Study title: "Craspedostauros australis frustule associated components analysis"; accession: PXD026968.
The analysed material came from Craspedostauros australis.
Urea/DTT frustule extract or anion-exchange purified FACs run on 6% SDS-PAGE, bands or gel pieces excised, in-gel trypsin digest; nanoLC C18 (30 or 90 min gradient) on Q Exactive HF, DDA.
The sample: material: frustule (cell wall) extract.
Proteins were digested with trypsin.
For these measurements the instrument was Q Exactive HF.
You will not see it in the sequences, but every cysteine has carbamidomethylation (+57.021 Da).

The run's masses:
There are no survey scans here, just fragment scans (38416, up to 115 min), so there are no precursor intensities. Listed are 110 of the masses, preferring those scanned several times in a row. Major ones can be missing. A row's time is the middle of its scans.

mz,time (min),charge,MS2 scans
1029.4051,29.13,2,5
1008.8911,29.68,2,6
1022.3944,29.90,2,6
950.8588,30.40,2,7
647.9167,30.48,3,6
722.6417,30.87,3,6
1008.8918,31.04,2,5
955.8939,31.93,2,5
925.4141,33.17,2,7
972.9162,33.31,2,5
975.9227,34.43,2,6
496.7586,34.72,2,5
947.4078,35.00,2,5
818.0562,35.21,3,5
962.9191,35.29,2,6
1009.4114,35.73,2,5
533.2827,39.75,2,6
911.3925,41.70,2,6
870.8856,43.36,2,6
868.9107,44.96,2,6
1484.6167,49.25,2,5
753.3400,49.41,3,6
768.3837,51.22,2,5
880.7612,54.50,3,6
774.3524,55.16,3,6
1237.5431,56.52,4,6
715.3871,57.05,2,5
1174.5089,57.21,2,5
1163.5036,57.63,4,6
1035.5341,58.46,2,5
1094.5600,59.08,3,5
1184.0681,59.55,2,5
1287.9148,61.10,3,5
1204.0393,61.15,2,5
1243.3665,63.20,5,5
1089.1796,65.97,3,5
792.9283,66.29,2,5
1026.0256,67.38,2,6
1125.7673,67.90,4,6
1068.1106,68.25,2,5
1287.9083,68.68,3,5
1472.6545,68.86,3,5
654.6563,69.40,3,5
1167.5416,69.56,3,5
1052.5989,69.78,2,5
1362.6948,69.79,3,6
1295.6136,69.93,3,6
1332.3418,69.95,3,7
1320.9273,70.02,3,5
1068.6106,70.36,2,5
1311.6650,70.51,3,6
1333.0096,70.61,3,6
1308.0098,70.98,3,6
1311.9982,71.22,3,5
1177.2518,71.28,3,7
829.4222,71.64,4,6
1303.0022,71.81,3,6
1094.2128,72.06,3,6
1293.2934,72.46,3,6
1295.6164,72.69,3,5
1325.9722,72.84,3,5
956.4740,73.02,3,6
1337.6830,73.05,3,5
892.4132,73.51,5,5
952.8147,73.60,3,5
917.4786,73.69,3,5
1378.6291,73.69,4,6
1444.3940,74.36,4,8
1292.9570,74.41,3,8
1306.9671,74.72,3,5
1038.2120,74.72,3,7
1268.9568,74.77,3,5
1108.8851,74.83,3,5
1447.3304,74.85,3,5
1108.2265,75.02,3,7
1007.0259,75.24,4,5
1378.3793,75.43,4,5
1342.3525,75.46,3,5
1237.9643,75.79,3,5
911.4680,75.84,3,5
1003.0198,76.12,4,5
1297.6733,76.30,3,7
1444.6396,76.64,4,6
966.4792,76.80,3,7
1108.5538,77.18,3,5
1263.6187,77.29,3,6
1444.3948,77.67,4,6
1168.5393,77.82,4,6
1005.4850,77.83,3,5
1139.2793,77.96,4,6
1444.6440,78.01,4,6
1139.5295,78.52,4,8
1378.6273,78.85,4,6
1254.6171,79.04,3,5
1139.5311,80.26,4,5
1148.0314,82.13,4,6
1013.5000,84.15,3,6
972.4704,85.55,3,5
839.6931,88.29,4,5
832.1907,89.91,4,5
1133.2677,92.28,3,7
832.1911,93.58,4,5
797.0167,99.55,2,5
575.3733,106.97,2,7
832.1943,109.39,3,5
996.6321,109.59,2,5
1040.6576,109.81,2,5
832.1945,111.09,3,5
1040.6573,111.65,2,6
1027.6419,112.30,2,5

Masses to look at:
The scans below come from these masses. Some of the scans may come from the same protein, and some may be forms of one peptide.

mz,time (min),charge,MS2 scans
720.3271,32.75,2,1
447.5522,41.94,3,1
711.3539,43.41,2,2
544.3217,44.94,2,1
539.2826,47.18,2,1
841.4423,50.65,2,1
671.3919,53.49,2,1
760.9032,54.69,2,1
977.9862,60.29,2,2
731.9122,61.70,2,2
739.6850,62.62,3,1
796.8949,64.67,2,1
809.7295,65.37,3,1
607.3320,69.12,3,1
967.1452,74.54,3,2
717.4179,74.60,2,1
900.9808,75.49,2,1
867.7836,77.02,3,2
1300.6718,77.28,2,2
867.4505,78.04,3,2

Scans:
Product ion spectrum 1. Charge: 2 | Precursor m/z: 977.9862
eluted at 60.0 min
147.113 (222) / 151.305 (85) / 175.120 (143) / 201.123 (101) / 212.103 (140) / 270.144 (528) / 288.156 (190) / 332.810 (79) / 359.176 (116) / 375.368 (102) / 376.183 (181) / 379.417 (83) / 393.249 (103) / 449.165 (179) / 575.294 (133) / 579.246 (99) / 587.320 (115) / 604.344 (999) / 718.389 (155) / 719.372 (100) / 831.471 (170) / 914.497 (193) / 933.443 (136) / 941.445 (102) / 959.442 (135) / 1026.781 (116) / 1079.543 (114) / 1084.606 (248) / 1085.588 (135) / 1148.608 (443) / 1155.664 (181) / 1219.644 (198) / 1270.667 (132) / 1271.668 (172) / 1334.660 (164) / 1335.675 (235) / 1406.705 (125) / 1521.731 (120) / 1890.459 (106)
Peak annotations: y1+ (147.11), y3+ (393.25), y5+ (604.34), y6+ (718.39), y7+ (831.47), y10+ (1148.61), y11+ (1219.64), y12+ (1334.66), b3+ (288.16), y5-NH3+ (587.32), y10-CH4SO+ (1084.61), b3-H2O+ (270.14), b10-H2O+ (959.44), internal SI (201.12), internal NP (212.10), internal IFD (376.18), internal FDAD (449.17), y12+ isotope (1335.68)
Putative peptide: SSIFDADAGIM[+15.9949]LNPNFVK
How sure: high
Protein: Glyceraldehyde 3-phosphate dehydrogenase catalytic domain-containing protein (CAUS1442_LOCUS11041, A0A7R9ZP26)

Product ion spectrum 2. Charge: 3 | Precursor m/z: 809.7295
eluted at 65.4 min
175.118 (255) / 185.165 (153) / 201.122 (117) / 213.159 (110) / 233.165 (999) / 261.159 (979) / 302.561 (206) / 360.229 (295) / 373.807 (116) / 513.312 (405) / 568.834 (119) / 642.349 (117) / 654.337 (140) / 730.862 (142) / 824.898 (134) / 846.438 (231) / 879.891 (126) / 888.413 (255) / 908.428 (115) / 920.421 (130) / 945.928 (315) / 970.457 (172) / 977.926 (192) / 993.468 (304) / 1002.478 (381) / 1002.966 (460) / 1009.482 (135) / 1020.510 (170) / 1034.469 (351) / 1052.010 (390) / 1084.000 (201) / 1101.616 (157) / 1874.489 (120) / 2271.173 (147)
Peak annotations: y1+ (175.12), y4+ (513.31), y5+ (642.35), y7+ (846.44), y8+ (993.47), y15++ (920.42), y16++ (977.93), y17++ (1034.47), y18++ (1084.00), b2+ (261.16), b3+ (360.23), y15-CH4SO++ (888.41), y16-CH4SO++ (945.93), y18-CH4SO++ (1052.01), a2+ (233.17), internal LV-CO (185.17), internal LV (213.16)
Putative peptide: FLVLDEADRM[+15.9949]LDM[+15.9949]GFEPQIR
How sure: fairly high
Protein: RNA helicase (CAUS1442_LOCUS13065, A0A7R9ZR02)

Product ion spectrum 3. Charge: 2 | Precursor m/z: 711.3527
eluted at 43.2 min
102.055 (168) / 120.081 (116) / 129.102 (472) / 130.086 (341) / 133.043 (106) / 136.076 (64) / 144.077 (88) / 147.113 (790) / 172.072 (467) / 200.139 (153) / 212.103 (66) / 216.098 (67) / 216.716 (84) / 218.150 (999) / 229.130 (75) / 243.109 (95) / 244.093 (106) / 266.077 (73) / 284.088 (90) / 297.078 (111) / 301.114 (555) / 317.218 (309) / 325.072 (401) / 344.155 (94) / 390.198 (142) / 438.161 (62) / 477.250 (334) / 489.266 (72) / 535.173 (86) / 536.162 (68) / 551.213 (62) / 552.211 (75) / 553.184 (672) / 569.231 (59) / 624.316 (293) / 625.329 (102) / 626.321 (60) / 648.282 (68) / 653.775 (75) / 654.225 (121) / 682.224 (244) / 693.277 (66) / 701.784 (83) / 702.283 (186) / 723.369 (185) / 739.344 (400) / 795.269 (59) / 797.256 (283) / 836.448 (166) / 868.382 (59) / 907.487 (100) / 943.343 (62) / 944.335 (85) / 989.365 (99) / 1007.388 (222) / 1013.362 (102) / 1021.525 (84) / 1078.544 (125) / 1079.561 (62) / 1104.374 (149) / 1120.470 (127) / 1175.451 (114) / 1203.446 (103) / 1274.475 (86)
Peak annotations: y1+ (147.11), y3+ (390.20), y4+ (489.27), y6+ (723.37), y7+ (836.45), y8+ (907.49), y9+ (1021.53), y10+ (1078.54), b3+ (243.11), b4+ (344.16), y1-H2O+ (129.10), y1-NH3+ (130.09), b7-NH3+ (569.23), imm(E) (102.06), imm(F) (120.08)
Putative peptide: AGNTGNALSFVNEK
How sure: high
Protein: RNA helicase (CAUS1442_LOCUS13065, A0A7R9ZR02)

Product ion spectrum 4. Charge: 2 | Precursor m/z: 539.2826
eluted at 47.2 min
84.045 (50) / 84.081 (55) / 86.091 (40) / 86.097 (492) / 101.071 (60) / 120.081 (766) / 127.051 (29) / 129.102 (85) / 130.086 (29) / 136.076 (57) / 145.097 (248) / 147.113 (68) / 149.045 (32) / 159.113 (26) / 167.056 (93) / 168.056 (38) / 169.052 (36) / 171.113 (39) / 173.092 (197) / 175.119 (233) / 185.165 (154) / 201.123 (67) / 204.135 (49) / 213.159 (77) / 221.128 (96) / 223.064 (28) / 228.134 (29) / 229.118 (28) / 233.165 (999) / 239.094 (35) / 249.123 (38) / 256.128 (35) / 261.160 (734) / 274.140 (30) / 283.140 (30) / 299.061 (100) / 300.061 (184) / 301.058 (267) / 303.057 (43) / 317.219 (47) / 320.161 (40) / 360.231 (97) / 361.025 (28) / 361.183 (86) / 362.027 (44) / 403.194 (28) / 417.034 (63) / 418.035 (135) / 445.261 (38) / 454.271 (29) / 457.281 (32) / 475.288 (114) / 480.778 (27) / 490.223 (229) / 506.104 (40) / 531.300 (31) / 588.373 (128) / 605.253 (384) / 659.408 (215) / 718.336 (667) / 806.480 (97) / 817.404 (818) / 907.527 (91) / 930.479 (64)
Against scan 2, the neutral mass is about 1349.62 Da lighter. The peaks in common include scan 2's b2+, b3+ and y1+.
Peak annotations: y1+ (175.12), y3+ (361.18), y4+ (490.22), y5+ (605.25), y6+ (718.34), y7+ (817.40), y8+ (930.48), b2+ (261.16), b3+ (360.23), a2+ (233.17), internal LV-CO (185.17), internal LD-CO (201.12), internal LV (213.16), internal LD (229.12), imm(E-H2O) (84.05), imm(L/I) (86.10), imm(F) (120.08)
Putative peptide: FLVLDEADR
How sure: high
Protein: RNA helicase (CAUS1442_LOCUS13065, A0A7R9ZR02)

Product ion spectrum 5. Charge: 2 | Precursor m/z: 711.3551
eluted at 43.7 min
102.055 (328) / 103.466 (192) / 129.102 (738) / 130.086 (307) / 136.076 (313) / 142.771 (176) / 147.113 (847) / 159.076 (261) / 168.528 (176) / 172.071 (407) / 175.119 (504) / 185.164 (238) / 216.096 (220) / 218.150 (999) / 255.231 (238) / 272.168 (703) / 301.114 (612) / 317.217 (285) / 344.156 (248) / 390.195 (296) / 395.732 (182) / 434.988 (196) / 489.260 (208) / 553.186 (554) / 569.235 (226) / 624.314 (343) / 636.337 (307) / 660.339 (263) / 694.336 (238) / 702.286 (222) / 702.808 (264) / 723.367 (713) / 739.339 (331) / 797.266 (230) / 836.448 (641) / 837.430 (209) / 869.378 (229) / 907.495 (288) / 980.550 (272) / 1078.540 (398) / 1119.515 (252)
Same precursor as scan 3. The peaks in common include that scan's b4+, y1+, y3+, y4+, y6+, y7+, y8+ and y10+.
Peak annotations: y1+ (147.11), y3+ (390.20), y4+ (489.26), y5+ (636.34), y6+ (723.37), y7+ (836.45), y8+ (907.50), y10+ (1078.54), b4+ (344.16), y1-H2O+ (129.10), y1-NH3+ (130.09), b7-NH3+ (569.24), imm(E) (102.06)
Putative peptide: AGNTGNALSFVNEK
How sure: high
Protein: RNA helicase (CAUS1442_LOCUS13065, A0A7R9ZR02)

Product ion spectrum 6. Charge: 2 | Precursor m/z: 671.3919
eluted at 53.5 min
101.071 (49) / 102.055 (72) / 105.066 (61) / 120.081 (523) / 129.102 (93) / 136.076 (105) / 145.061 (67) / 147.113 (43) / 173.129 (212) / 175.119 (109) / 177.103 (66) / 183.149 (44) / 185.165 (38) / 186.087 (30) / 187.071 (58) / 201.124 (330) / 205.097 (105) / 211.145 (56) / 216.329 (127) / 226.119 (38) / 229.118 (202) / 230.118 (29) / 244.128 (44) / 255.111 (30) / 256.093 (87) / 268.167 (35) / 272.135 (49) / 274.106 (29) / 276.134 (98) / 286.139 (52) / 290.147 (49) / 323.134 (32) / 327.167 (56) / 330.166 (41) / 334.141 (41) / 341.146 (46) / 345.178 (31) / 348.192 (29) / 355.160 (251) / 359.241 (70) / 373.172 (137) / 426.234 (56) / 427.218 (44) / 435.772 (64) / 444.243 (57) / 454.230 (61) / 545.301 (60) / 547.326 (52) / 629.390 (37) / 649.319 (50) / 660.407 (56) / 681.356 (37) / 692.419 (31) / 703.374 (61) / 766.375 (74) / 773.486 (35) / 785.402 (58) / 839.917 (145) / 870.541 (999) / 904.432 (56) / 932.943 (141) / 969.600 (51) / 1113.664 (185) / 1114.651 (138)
Peak annotations: y1+ (175.12), y3+ (359.24), y5+ (547.33), y6+ (660.41), y7+ (773.49), y8+ (870.54), y8++ (435.77), y9+ (969.60), y11+ (1113.66), b2+ (229.12), b3+ (286.14), b4+ (373.17), b4-H2O+ (355.16), b5-H2O+ (454.23), a2+ (201.12), a4+ (345.18), internal GS (145.06), internal PL-CO (183.15), internal EG (187.07), internal PL (211.15), internal GSV-H2O (226.12), internal GSV (244.13), internal EGS-H2O (256.09), internal EGS (274.11), imm(E) (102.06)
Putative peptide: VEGSVPLLTSIAR
How sure: high
Protein: Chlorophyll a-b binding protein, chloroplastic (CAUS1442_LOCUS6490, A0A7R9ZM77)

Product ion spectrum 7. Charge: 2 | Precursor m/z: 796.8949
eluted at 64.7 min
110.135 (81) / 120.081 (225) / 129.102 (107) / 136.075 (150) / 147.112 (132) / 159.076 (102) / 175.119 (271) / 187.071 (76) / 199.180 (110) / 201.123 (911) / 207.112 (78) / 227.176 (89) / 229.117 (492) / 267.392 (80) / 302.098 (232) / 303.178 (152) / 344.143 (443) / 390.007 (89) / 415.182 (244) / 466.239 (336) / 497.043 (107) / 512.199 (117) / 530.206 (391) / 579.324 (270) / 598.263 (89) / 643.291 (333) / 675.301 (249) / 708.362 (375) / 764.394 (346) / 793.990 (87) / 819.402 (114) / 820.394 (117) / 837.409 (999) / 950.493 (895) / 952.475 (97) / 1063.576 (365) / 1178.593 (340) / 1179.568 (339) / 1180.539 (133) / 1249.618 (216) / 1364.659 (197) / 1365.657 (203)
Peak annotations: y1+ (175.12), y2+ (303.18), y3+ (466.24), y4+ (579.32), y5+ (708.36), y6+ (837.41), y7+ (950.49), y8+ (1063.58), y9+ (1178.59), y11+ (1364.66), b2+ (229.12), b3+ (344.14), b4+ (415.18), b5+ (530.21), b6+ (643.29), y6-H2O+ (819.40), b5-H2O+ (512.20), a2+ (201.12), internal DA-CO (159.08), internal DA (187.07), internal LI-CO (199.18), internal LI (227.18), internal DAD (302.10), imm(Y) (136.08), y11+ isotope (1365.66)
Putative peptide: DLDADLIEELYQR
How sure: high
Protein: TauD/TfdA-like domain-containing protein (CAUS1442_LOCUS8922, A0A7R9WVB8)

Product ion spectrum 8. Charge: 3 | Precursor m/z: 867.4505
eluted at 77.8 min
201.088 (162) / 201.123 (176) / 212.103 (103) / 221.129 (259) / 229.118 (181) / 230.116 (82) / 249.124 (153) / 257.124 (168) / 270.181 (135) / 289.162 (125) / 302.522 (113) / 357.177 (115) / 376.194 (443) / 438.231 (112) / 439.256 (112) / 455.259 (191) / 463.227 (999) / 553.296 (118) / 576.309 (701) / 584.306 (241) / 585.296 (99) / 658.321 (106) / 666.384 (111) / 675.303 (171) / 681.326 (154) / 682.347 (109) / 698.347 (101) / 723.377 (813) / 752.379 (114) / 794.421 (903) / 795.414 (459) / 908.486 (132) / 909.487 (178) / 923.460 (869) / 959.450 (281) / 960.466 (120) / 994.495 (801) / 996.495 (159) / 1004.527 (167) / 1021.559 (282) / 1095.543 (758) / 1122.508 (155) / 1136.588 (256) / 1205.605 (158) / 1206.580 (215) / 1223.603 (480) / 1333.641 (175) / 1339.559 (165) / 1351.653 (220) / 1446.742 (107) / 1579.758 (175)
Peak annotations: y2+ (289.16), y3+ (376.19), y4+ (463.23), y5+ (576.31), y6+ (723.38), y7+ (794.42), y8+ (923.46), y9+ (994.50), y10+ (1095.54), y11+ (1223.60), y12+ (1351.65), y14+ (1579.76), b3+ (270.18), b5+ (455.26), b6+ (584.31), b8+ (698.35), b10+ (908.49), b11+ (1021.56), b12+ (1136.59), y11-H2O+ (1205.61), y11-NH3+ (1206.58), y12-H2O+ (1333.64), y13-H2O+ (1446.74), b5-NH3+ (438.23), b8-NH3+ (681.33), b11-NH3+ (1004.53), internal AE (201.09), internal LS (201.12), internal GGP (212.10), internal ID (229.12), internal QQ (257.12), internal DIQ (357.18), internal PLID (439.26)
Putative peptide: GLVNAEGGPLIDIQQTAEAFLSSNR
How sure: high
Protein: Uncharacterized protein (CAUS1442_LOCUS6086, A0A7R9WT01)

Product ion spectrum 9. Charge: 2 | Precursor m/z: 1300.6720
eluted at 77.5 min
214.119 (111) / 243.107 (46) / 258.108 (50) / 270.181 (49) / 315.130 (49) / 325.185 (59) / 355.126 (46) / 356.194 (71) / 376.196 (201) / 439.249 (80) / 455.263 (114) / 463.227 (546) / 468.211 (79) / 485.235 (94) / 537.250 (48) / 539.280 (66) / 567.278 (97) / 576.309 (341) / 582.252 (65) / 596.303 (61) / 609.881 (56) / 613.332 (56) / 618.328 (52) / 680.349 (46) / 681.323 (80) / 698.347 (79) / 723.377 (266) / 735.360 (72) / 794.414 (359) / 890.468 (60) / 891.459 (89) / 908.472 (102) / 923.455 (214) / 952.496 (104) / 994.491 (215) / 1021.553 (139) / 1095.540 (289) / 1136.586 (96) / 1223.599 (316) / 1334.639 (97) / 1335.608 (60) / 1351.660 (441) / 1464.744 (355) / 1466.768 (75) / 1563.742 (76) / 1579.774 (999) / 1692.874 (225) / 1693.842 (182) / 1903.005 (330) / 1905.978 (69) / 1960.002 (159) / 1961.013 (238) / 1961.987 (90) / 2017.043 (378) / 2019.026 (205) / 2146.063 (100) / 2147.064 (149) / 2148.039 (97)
The same neutral mass as scan 8, in a different charge state and at about the same time. Recurring here: scan 8's y6+, y7+, y8+, y9+, y10+, y11+, y12+ and y14+.
Peak annotations: y3+ (376.20), y4+ (463.23), y5+ (576.31), y6+ (723.38), y7+ (794.41), y8+ (923.46), y9+ (994.49), y10+ (1095.54), y11+ (1223.60), y12+ (1351.66), y13+ (1464.74), y14+ (1579.77), y15+ (1692.87), y17+ (1903.01), y18+ (1960.00), y19+ (2017.04), y20+ (2146.06), b3+ (270.18), b5+ (455.26), b8+ (698.35), b10+ (908.47), b11+ (1021.55), b12+ (1136.59), y12-NH3+ (1334.64), b6-NH3+ (567.28), b8-NH3+ (681.32), b10-H2O+ (890.47), b10-NH3+ (891.46), internal VN (214.12), internal AEG (258.11), internal NAE (315.13), internal GGPL (325.19), internal DIQQ (485.24), y18+ isotope (1961.01), y20+ isotope (2147.06)
Putative peptide: GLVNAEGGPLIDIQQTAEAFLSSNR
How sure: high
Protein: Uncharacterized protein (CAUS1442_LOCUS6086, A0A7R9WT01)

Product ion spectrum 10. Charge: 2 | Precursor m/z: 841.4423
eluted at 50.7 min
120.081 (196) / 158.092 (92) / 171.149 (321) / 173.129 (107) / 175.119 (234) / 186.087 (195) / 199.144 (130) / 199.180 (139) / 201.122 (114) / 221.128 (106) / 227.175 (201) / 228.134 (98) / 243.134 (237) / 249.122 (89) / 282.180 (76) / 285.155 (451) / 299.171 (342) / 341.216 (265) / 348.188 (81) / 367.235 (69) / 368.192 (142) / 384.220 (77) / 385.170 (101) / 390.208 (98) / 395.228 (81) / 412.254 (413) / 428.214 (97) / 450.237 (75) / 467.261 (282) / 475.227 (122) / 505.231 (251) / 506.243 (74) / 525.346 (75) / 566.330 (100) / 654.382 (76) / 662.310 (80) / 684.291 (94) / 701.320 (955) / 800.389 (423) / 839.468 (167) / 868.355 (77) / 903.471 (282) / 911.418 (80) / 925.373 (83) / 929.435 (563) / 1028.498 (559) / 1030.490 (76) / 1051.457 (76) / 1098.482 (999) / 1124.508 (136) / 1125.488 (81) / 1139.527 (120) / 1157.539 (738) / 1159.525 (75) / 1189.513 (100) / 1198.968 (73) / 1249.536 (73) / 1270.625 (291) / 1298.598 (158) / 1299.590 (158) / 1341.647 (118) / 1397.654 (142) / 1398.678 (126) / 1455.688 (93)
Peak annotations: y1+ (175.12), y4+ (475.23), y6+ (701.32), y7+ (800.39), y8+ (929.44), y9+ (1028.50), y10+ (1157.54), y11+ (1270.63), y12+ (1341.65), y13+ (1455.69), b2+ (227.18), b3+ (341.22), b4+ (412.25), b5+ (525.35), b6+ (654.38), y1-NH3+ (158.09), y6-NH3+ (684.29), y8-H2O+ (911.42), y9-NH3++ (506.24), y10-H2O+ (1139.53), b4-NH3+ (395.23), a2+ (199.18), internal NA (186.09), internal LN (228.13), internal LE (243.13), internal LNA (299.17), internal NALE (428.21)
Putative peptide: ILNALEVEVPEGNER
How sure: high
Protein: ATP synthase subunit beta (CAUS1442_LOCUS15484, A0A6T6I6U0)

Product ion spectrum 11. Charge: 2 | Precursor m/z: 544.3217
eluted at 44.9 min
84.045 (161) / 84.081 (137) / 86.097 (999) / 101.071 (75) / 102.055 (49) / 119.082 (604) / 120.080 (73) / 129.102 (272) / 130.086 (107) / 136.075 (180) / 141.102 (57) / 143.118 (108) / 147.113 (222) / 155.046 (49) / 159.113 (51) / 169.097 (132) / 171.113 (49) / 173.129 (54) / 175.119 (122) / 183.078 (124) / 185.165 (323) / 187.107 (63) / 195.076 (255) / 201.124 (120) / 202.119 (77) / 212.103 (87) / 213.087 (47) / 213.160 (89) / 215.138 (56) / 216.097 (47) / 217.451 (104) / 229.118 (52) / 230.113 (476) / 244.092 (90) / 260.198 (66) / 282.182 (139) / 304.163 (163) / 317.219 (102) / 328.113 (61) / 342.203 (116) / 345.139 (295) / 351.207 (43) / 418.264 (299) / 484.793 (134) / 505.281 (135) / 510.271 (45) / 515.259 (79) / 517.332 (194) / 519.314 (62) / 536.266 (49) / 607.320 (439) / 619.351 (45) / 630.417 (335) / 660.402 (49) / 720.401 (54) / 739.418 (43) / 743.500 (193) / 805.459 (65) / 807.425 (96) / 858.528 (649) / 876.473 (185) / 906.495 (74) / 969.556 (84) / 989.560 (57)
Peak annotations: y1+ (147.11), y2+ (260.20), y3+ (317.22), y4+ (418.26), y5+ (517.33), y6+ (630.42), y7+ (743.50), y8+ (858.53), b2+ (230.11), b3+ (345.14), y1-H2O+ (129.10), y1-NH3+ (130.09), y9-NH3+ (969.56), y9-H2O++ (484.79), b2-H2O+ (212.10), b2-NH3+ (213.09), b3-NH3+ (328.11), a2+ (202.12), internal GI-CO (143.12), internal GI (171.11), internal VT-CO (173.13), internal LV-CO (185.17), internal VT (201.12), internal LV (213.16), internal QD-CO (216.10), internal DI (229.12), internal QD (244.09), internal DIL (342.20), imm(Q-NH3) (84.05), imm(K-NH3) (84.08), imm(L/I) (86.10), imm(Q) (101.07)
Putative peptide: TQDILVTGIK
How sure: high
Protein: ATP synthase subunit beta (CAUS1442_LOCUS15484, A0A6T6I6U0)

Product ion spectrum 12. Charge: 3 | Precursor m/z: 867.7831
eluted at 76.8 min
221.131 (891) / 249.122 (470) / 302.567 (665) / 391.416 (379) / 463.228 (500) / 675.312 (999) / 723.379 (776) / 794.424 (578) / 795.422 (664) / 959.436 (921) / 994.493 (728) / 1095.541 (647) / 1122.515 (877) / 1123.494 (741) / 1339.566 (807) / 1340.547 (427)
Peak annotations: y4+ (463.23), y6+ (723.38), y7+ (794.42), y9+ (994.49), y10+ (1095.54), y7+ isotope (795.42)
Putative peptide: GLVNAEGGPLIDIQQTAEAFLSSNR with an M+1 precursor
How sure: low
Protein: Uncharacterized protein (CAUS1442_LOCUS6086, A0A7R9WT01), if the peptide is right

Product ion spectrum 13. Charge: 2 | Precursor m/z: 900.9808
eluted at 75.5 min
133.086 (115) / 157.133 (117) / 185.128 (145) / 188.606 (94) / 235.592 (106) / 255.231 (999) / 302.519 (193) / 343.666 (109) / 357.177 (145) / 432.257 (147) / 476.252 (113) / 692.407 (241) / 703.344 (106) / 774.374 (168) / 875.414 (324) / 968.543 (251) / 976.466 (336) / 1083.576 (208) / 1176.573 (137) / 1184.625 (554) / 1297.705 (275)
Peak annotations: y4+ (432.26), y6+ (692.41), y8+ (968.54), y9+ (1083.58), y10+ (1184.63), y11+ (1297.71), b2+ (185.13), b4+ (357.18), a2+ (157.13)
Putative peptide: LAGDFLTDYIFLTVGR
How sure: high
Protein: RNA helicase (CAUS1442_LOCUS13065, A0A7R9ZR02)

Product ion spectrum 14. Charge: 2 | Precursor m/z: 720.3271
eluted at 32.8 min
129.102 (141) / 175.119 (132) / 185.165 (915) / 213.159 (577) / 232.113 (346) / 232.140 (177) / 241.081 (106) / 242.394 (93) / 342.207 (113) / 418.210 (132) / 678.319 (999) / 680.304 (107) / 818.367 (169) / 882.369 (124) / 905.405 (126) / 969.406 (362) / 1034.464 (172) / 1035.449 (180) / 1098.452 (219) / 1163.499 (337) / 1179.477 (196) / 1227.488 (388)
Peak annotations: y1+ (175.12), y2+ (232.14), y4+ (418.21), y6+ (678.32), y8+ (882.37), y9+ (969.41), y10+ (1098.45), y11+ (1227.49), b2+ (213.16), b3+ (342.21), y9-CH4SO+ (905.41), y11-CH4SO+ (1163.50), a2+ (185.17)
Putative peptide: IVEESGM[+15.9949]PYGEGR
How sure: high
Protein: RNA helicase (CAUS1442_LOCUS13065, A0A7R9ZR02)

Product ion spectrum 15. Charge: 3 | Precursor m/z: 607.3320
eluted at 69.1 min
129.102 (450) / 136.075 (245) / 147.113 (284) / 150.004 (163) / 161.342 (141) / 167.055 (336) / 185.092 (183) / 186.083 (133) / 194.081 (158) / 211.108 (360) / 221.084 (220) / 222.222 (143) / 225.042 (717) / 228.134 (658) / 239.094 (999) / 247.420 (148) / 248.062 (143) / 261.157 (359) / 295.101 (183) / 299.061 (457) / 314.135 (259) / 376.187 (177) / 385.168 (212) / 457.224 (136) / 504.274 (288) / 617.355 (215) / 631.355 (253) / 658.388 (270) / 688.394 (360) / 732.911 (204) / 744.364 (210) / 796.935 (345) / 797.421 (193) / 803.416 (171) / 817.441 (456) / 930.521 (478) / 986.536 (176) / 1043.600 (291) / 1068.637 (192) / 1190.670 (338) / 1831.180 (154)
Peak annotations: y1+ (147.11), y2+ (261.16), y3+ (376.19), y4+ (504.27), y5+ (617.36), y6+ (688.39), y7+ (817.44), y8+ (930.52), y9+ (1043.60), y10+ (1190.67), y11++ (631.36), y14++ (796.94), b2+ (228.13), y1-H2O+ (129.10), b2-NH3+ (211.11), b9-NH3+ (986.54)
Putative peptide: VQETTAFLLEALKDNK
How sure: high
Protein: Uncharacterized protein (CAUS1442_LOCUS6086, A0A7R9WT01)

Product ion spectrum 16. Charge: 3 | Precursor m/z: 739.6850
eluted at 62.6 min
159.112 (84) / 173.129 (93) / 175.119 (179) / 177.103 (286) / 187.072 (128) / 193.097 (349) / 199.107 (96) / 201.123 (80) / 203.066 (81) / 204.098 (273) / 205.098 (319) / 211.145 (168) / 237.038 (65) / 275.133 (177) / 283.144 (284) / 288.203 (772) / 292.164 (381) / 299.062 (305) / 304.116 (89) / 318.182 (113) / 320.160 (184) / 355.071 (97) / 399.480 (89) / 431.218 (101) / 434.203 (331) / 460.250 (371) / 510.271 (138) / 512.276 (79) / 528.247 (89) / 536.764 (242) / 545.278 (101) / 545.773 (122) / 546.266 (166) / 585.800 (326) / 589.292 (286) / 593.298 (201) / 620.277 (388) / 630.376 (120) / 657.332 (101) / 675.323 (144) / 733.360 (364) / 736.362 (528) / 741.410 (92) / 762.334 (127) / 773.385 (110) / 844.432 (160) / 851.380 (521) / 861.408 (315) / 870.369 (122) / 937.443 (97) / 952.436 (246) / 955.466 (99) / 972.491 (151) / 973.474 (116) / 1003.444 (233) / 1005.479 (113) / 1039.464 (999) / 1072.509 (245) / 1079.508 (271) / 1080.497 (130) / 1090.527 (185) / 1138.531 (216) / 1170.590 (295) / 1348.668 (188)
Peak annotations: y1+ (175.12), y2+ (288.20), y4+ (460.25), y5+ (589.29), y6+ (736.36), y7+ (851.38), y8+ (952.44), y9+ (1039.46), y10+ (1138.53), y12+ (1348.67), y19++ (1080.50), b2+ (205.10), b3+ (318.18), b10+ (1079.51), a2+ (177.10), internal STD (304.12)
Putative peptide: GFLGYSDEPLVSTDFEGDLR
How sure: high
Protein: Glyceraldehyde 3-phosphate dehydrogenase catalytic domain-containing protein (CAUS1442_LOCUS11041, A0A7R9ZP26)

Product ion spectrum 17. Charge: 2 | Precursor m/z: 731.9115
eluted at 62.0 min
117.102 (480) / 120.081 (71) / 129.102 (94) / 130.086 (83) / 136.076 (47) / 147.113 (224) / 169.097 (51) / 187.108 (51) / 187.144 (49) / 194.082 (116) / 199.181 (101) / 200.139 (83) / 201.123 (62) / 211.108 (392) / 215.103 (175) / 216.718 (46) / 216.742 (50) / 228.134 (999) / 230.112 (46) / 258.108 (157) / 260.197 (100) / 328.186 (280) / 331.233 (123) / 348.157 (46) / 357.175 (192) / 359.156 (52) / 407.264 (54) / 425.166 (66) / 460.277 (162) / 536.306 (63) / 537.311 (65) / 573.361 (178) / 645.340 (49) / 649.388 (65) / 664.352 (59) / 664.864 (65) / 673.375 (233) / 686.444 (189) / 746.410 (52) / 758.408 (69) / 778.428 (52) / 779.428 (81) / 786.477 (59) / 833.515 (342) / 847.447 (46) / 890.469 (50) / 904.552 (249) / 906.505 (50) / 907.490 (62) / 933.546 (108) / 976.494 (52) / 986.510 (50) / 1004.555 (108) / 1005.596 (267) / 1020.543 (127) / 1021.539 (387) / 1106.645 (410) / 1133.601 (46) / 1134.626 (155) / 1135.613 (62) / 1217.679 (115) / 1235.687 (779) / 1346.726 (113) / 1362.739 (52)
Compared with scan 15, this peptide measures about 357.17 Da lighter. Shared peaks include scan 15's b2+ and y1+. Moved by the same mass: scan 15's y5+ to 260.20 (y2+ here), y6+ to 331.23 (y3+ here), y7+ to 460.28 (y4+ here), y8+ to 573.36 (y5+ here), y9+ to 686.44 (y6+ here).
Peak annotations: y1+ (147.11), y2+ (260.20), y3+ (331.23), y4+ (460.28), y5+ (573.36), y6+ (686.44), y7+ (833.52), y8+ (904.55), y9+ (1005.60), y10+ (1106.65), y11+ (1235.69), b2+ (228.13), b3+ (357.18), b8+ (890.47), y1-H2O+ (129.10), y1-NH3+ (130.09), y11-H2O+ (1217.68), y12-NH3+ (1346.73), y12-H2O++ (673.38), b2-NH3+ (211.11), b9-NH3+ (986.51), a2+ (200.14), internal QE-CO (230.11), internal QE (258.11), internal QET (359.16), imm(F) (120.08)
Putative peptide: VQETTAFLLEALK
How sure: high
Protein: Uncharacterized protein (CAUS1442_LOCUS6086, A0A7R9WT01)

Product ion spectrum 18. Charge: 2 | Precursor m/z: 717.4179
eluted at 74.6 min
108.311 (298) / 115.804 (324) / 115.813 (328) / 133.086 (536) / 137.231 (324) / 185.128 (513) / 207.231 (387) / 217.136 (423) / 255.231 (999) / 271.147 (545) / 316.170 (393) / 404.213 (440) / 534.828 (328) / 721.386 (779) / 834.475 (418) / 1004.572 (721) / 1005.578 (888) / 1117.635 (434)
Peak annotations: y4+ (404.21), y7+ (721.39), y8+ (834.48), y10+ (1004.57), b2+ (185.13), b3+ (316.17), y10+ isotope (1005.58)
Putative peptide: LAMIGILGFLAADK with an M+1 precursor
How sure: fairly high
Protein: Chlorophyll a-b binding protein, chloroplastic (CAUS1442_LOCUS6490, A0A7R9ZM77)

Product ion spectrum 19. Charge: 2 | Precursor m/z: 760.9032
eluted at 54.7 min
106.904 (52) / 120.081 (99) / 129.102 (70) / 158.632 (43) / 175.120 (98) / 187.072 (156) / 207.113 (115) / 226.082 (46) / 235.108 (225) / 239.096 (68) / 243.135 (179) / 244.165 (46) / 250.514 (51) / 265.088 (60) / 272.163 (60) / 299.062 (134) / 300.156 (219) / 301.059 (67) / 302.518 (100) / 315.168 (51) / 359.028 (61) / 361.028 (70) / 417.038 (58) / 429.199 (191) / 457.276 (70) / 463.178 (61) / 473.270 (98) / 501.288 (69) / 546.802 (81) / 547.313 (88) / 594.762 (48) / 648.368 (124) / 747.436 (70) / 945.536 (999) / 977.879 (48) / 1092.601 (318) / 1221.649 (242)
Peak annotations: y1+ (175.12), y5+ (547.31), y6+ (648.37), y7+ (747.44), y9+ (945.54), y9++ (473.27), y10+ (1092.60), y10++ (546.80), y11+ (1221.65), b2+ (187.07), b3+ (300.16), b4+ (429.20), a3+ (272.16), internal IE (243.14), imm(F) (120.08)
Putative peptide: DAIEFPTVTSTIAR
How sure: high
Protein: Transmembrane 9 superfamily member (CAUS1442_LOCUS15206, A0A7R9ZTG5)

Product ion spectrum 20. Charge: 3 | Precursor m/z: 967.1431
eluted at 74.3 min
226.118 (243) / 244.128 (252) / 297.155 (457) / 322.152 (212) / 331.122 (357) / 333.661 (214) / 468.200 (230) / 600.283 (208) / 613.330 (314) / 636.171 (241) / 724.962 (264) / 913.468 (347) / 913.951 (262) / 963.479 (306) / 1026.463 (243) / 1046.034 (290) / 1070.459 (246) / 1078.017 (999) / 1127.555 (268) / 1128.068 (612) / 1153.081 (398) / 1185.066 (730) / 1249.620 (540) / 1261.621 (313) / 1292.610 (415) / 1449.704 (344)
Peak annotations: y2+ (322.15), y16++ (963.48), y18++ (1078.02), y19++ (1127.56), y20++ (1185.07), y22++ (1292.61), b3+ (244.13), b14+ (1449.70), b3-H2O+ (226.12), b4-H2O+ (297.16), internal SQD (331.12)
Putative peptide: VGSASQDVTQTVEFVEEADKIETLM[+15.9949]R with an M+1 precursor
How sure: fairly high
Protein: RNA helicase (CAUS1442_LOCUS13065, A0A7R9ZR02)

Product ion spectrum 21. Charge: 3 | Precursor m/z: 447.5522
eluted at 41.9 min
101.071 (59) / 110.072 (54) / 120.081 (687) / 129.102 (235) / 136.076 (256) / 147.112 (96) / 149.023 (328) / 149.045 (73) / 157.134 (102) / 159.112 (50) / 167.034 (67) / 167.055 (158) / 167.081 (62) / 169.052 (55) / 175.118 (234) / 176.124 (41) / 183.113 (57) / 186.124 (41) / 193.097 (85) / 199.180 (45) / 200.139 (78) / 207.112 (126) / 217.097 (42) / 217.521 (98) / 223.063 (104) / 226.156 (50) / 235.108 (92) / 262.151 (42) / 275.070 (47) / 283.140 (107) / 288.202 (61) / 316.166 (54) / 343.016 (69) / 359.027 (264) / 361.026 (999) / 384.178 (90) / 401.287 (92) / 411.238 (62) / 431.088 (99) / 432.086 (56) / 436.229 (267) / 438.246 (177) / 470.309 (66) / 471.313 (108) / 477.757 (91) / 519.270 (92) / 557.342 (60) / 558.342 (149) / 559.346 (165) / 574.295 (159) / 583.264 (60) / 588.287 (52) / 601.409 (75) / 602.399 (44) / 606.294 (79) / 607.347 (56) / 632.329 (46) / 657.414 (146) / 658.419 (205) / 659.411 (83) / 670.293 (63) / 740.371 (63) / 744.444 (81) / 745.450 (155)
Peak annotations: y1+ (175.12), y4+ (436.23), y5+ (583.26), y6+ (670.29), y7++ (384.18), b2+ (226.16), b4+ (411.24), b5+ (574.30), y5-CH4SO+ (519.27), y6-CH4SO+ (606.29), b7-H2O+ (740.37), internal PGQ (283.14), imm(Q) (101.07), imm(F) (120.08), imm(Y) (136.08), y1+ isotope (176.12)
Putative peptide: KPGQYPSM[+15.9949]GGFR
How sure: fairly high
Protein: Chlorophyll a-b binding protein, chloroplastic (CAUS1442_LOCUS6490, A0A7R9ZM77)

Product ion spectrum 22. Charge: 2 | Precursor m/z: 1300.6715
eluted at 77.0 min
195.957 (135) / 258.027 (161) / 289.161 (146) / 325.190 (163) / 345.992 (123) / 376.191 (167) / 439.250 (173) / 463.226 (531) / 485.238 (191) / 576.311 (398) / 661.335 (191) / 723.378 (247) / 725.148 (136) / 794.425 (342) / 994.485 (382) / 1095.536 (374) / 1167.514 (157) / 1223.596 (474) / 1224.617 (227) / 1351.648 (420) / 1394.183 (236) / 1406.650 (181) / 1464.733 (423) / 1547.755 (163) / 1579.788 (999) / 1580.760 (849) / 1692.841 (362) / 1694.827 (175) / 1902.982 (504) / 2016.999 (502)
Same precursor as scan 9. Shared peaks include that scan's y9+, y10+, y11+, y12+, y13+, y14+, y15+ and y17+.
Peak annotations: y2+ (289.16), y3+ (376.19), y4+ (463.23), y5+ (576.31), y6+ (723.38), y7+ (794.43), y9+ (994.49), y10+ (1095.54), y11+ (1223.60), y12+ (1351.65), y13+ (1464.73), y14+ (1579.79), y15+ (1692.84), y17+ (1902.98), y19+ (2017.00), internal PLID (439.25)
Putative peptide: GLVNAEGGPLIDIQQTAEAFLSSNR
How sure: high
Protein: Uncharacterized protein (CAUS1442_LOCUS6086, A0A7R9WT01)

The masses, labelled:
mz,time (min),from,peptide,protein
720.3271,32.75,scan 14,IVEESGM[+15.9949]PYGEGR,RNA helicase (A0A7R9ZR02)
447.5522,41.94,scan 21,KPGQYPSM[+15.9949]GGFR,"Chlorophyll a-b binding protein, chloroplastic (A0A7R9ZM77)"
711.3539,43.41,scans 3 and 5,AGNTGNALSFVNEK,RNA helicase (A0A7R9ZR02)
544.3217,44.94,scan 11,TQDILVTGIK,ATP synthase subunit beta (A0A6T6I6U0)
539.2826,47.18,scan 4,FLVLDEADR,RNA helicase (A0A7R9ZR02)
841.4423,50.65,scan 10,ILNALEVEVPEGNER,ATP synthase subunit beta (A0A6T6I6U0)
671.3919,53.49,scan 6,VEGSVPLLTSIAR,"Chlorophyll a-b binding protein, chloroplastic (A0A7R9ZM77)"
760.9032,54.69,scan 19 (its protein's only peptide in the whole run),DAIEFPTVTSTIAR,Transmembrane 9 superfamily member (A0A7R9ZTG5) (rests on one peptide)
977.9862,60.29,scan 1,SSIFDADAGIM[+15.9949]LNPNFVK,Glyceraldehyde 3-phosphate dehydrogenase catalytic domain-containing protein (A0A7R9ZP26)
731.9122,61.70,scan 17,VQETTAFLLEALK,Uncharacterized protein (A0A7R9WT01)
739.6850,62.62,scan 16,GFLGYSDEPLVSTDFEGDLR,Glyceraldehyde 3-phosphate dehydrogenase catalytic domain-containing protein (A0A7R9ZP26)
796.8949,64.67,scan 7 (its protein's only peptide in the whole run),DLDADLIEELYQR,TauD/TfdA-like domain-containing protein (A0A7R9WVB8) (rests on one peptide)
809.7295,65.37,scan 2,FLVLDEADRM[+15.9949]LDM[+15.9949]GFEPQIR,RNA helicase (A0A7R9ZR02)
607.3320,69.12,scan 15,VQETTAFLLEALKDNK,Uncharacterized protein (A0A7R9WT01)
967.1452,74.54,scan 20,VGSASQDVTQTVEFVEEADKIETLM[+15.9949]R with an M+1 precursor,RNA helicase (A0A7R9ZR02)
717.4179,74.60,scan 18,LAMIGILGFLAADK with an M+1 precursor,"Chlorophyll a-b binding protein, chloroplastic (A0A7R9ZM77)"
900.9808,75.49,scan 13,LAGDFLTDYIFLTVGR,RNA helicase (A0A7R9ZR02)
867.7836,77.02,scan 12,GLVNAEGGPLIDIQQTAEAFLSSNR with an M+1 precursor (uncertain),"Uncharacterized protein (A0A7R9WT01), if the peptide is right"
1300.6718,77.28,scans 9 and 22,GLVNAEGGPLIDIQQTAEAFLSSNR,Uncharacterized protein (A0A7R9WT01)
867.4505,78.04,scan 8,GLVNAEGGPLIDIQQTAEAFLSSNR,Uncharacterized protein (A0A7R9WT01)

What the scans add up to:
- Scans 1 and 16: 2 peptides of Glyceraldehyde 3-phosphate dehydrogenase catalytic domain-containing protein (CAUS1442_LOCUS11041, A0A7R9ZP26). These scans cover residues 77-114 of its 145 residues.
- Scans 2, 3, 4, 5, 13, 14 and 20: 6 peptides of RNA helicase (CAUS1442_LOCUS13065, A0A7R9ZR02). These scans cover residues 4-23, 25-37, 53-94 and 195-208 of its 305 residues.
- Scans 6, 18 and 21: 3 peptides of Chlorophyll a-b binding protein, chloroplastic (CAUS1442_LOCUS6490, A0A7R9ZM77). These scans cover residues 72-83 and 120-146 of its 163 residues.
- Scans 8, 9, 15, 17 and 22: 3 peptides of Uncharacterized protein (CAUS1442_LOCUS6086, A0A7R9WT01). These scans cover residues 34-74 of its 120 residues. Scan 12 may belong here too.
- Scans 10 and 11: 2 peptides of ATP synthase subunit beta (CAUS1442_LOCUS15484, A0A6T6I6U0). These scans cover residues 47-61 and 150-159 of its 501 residues.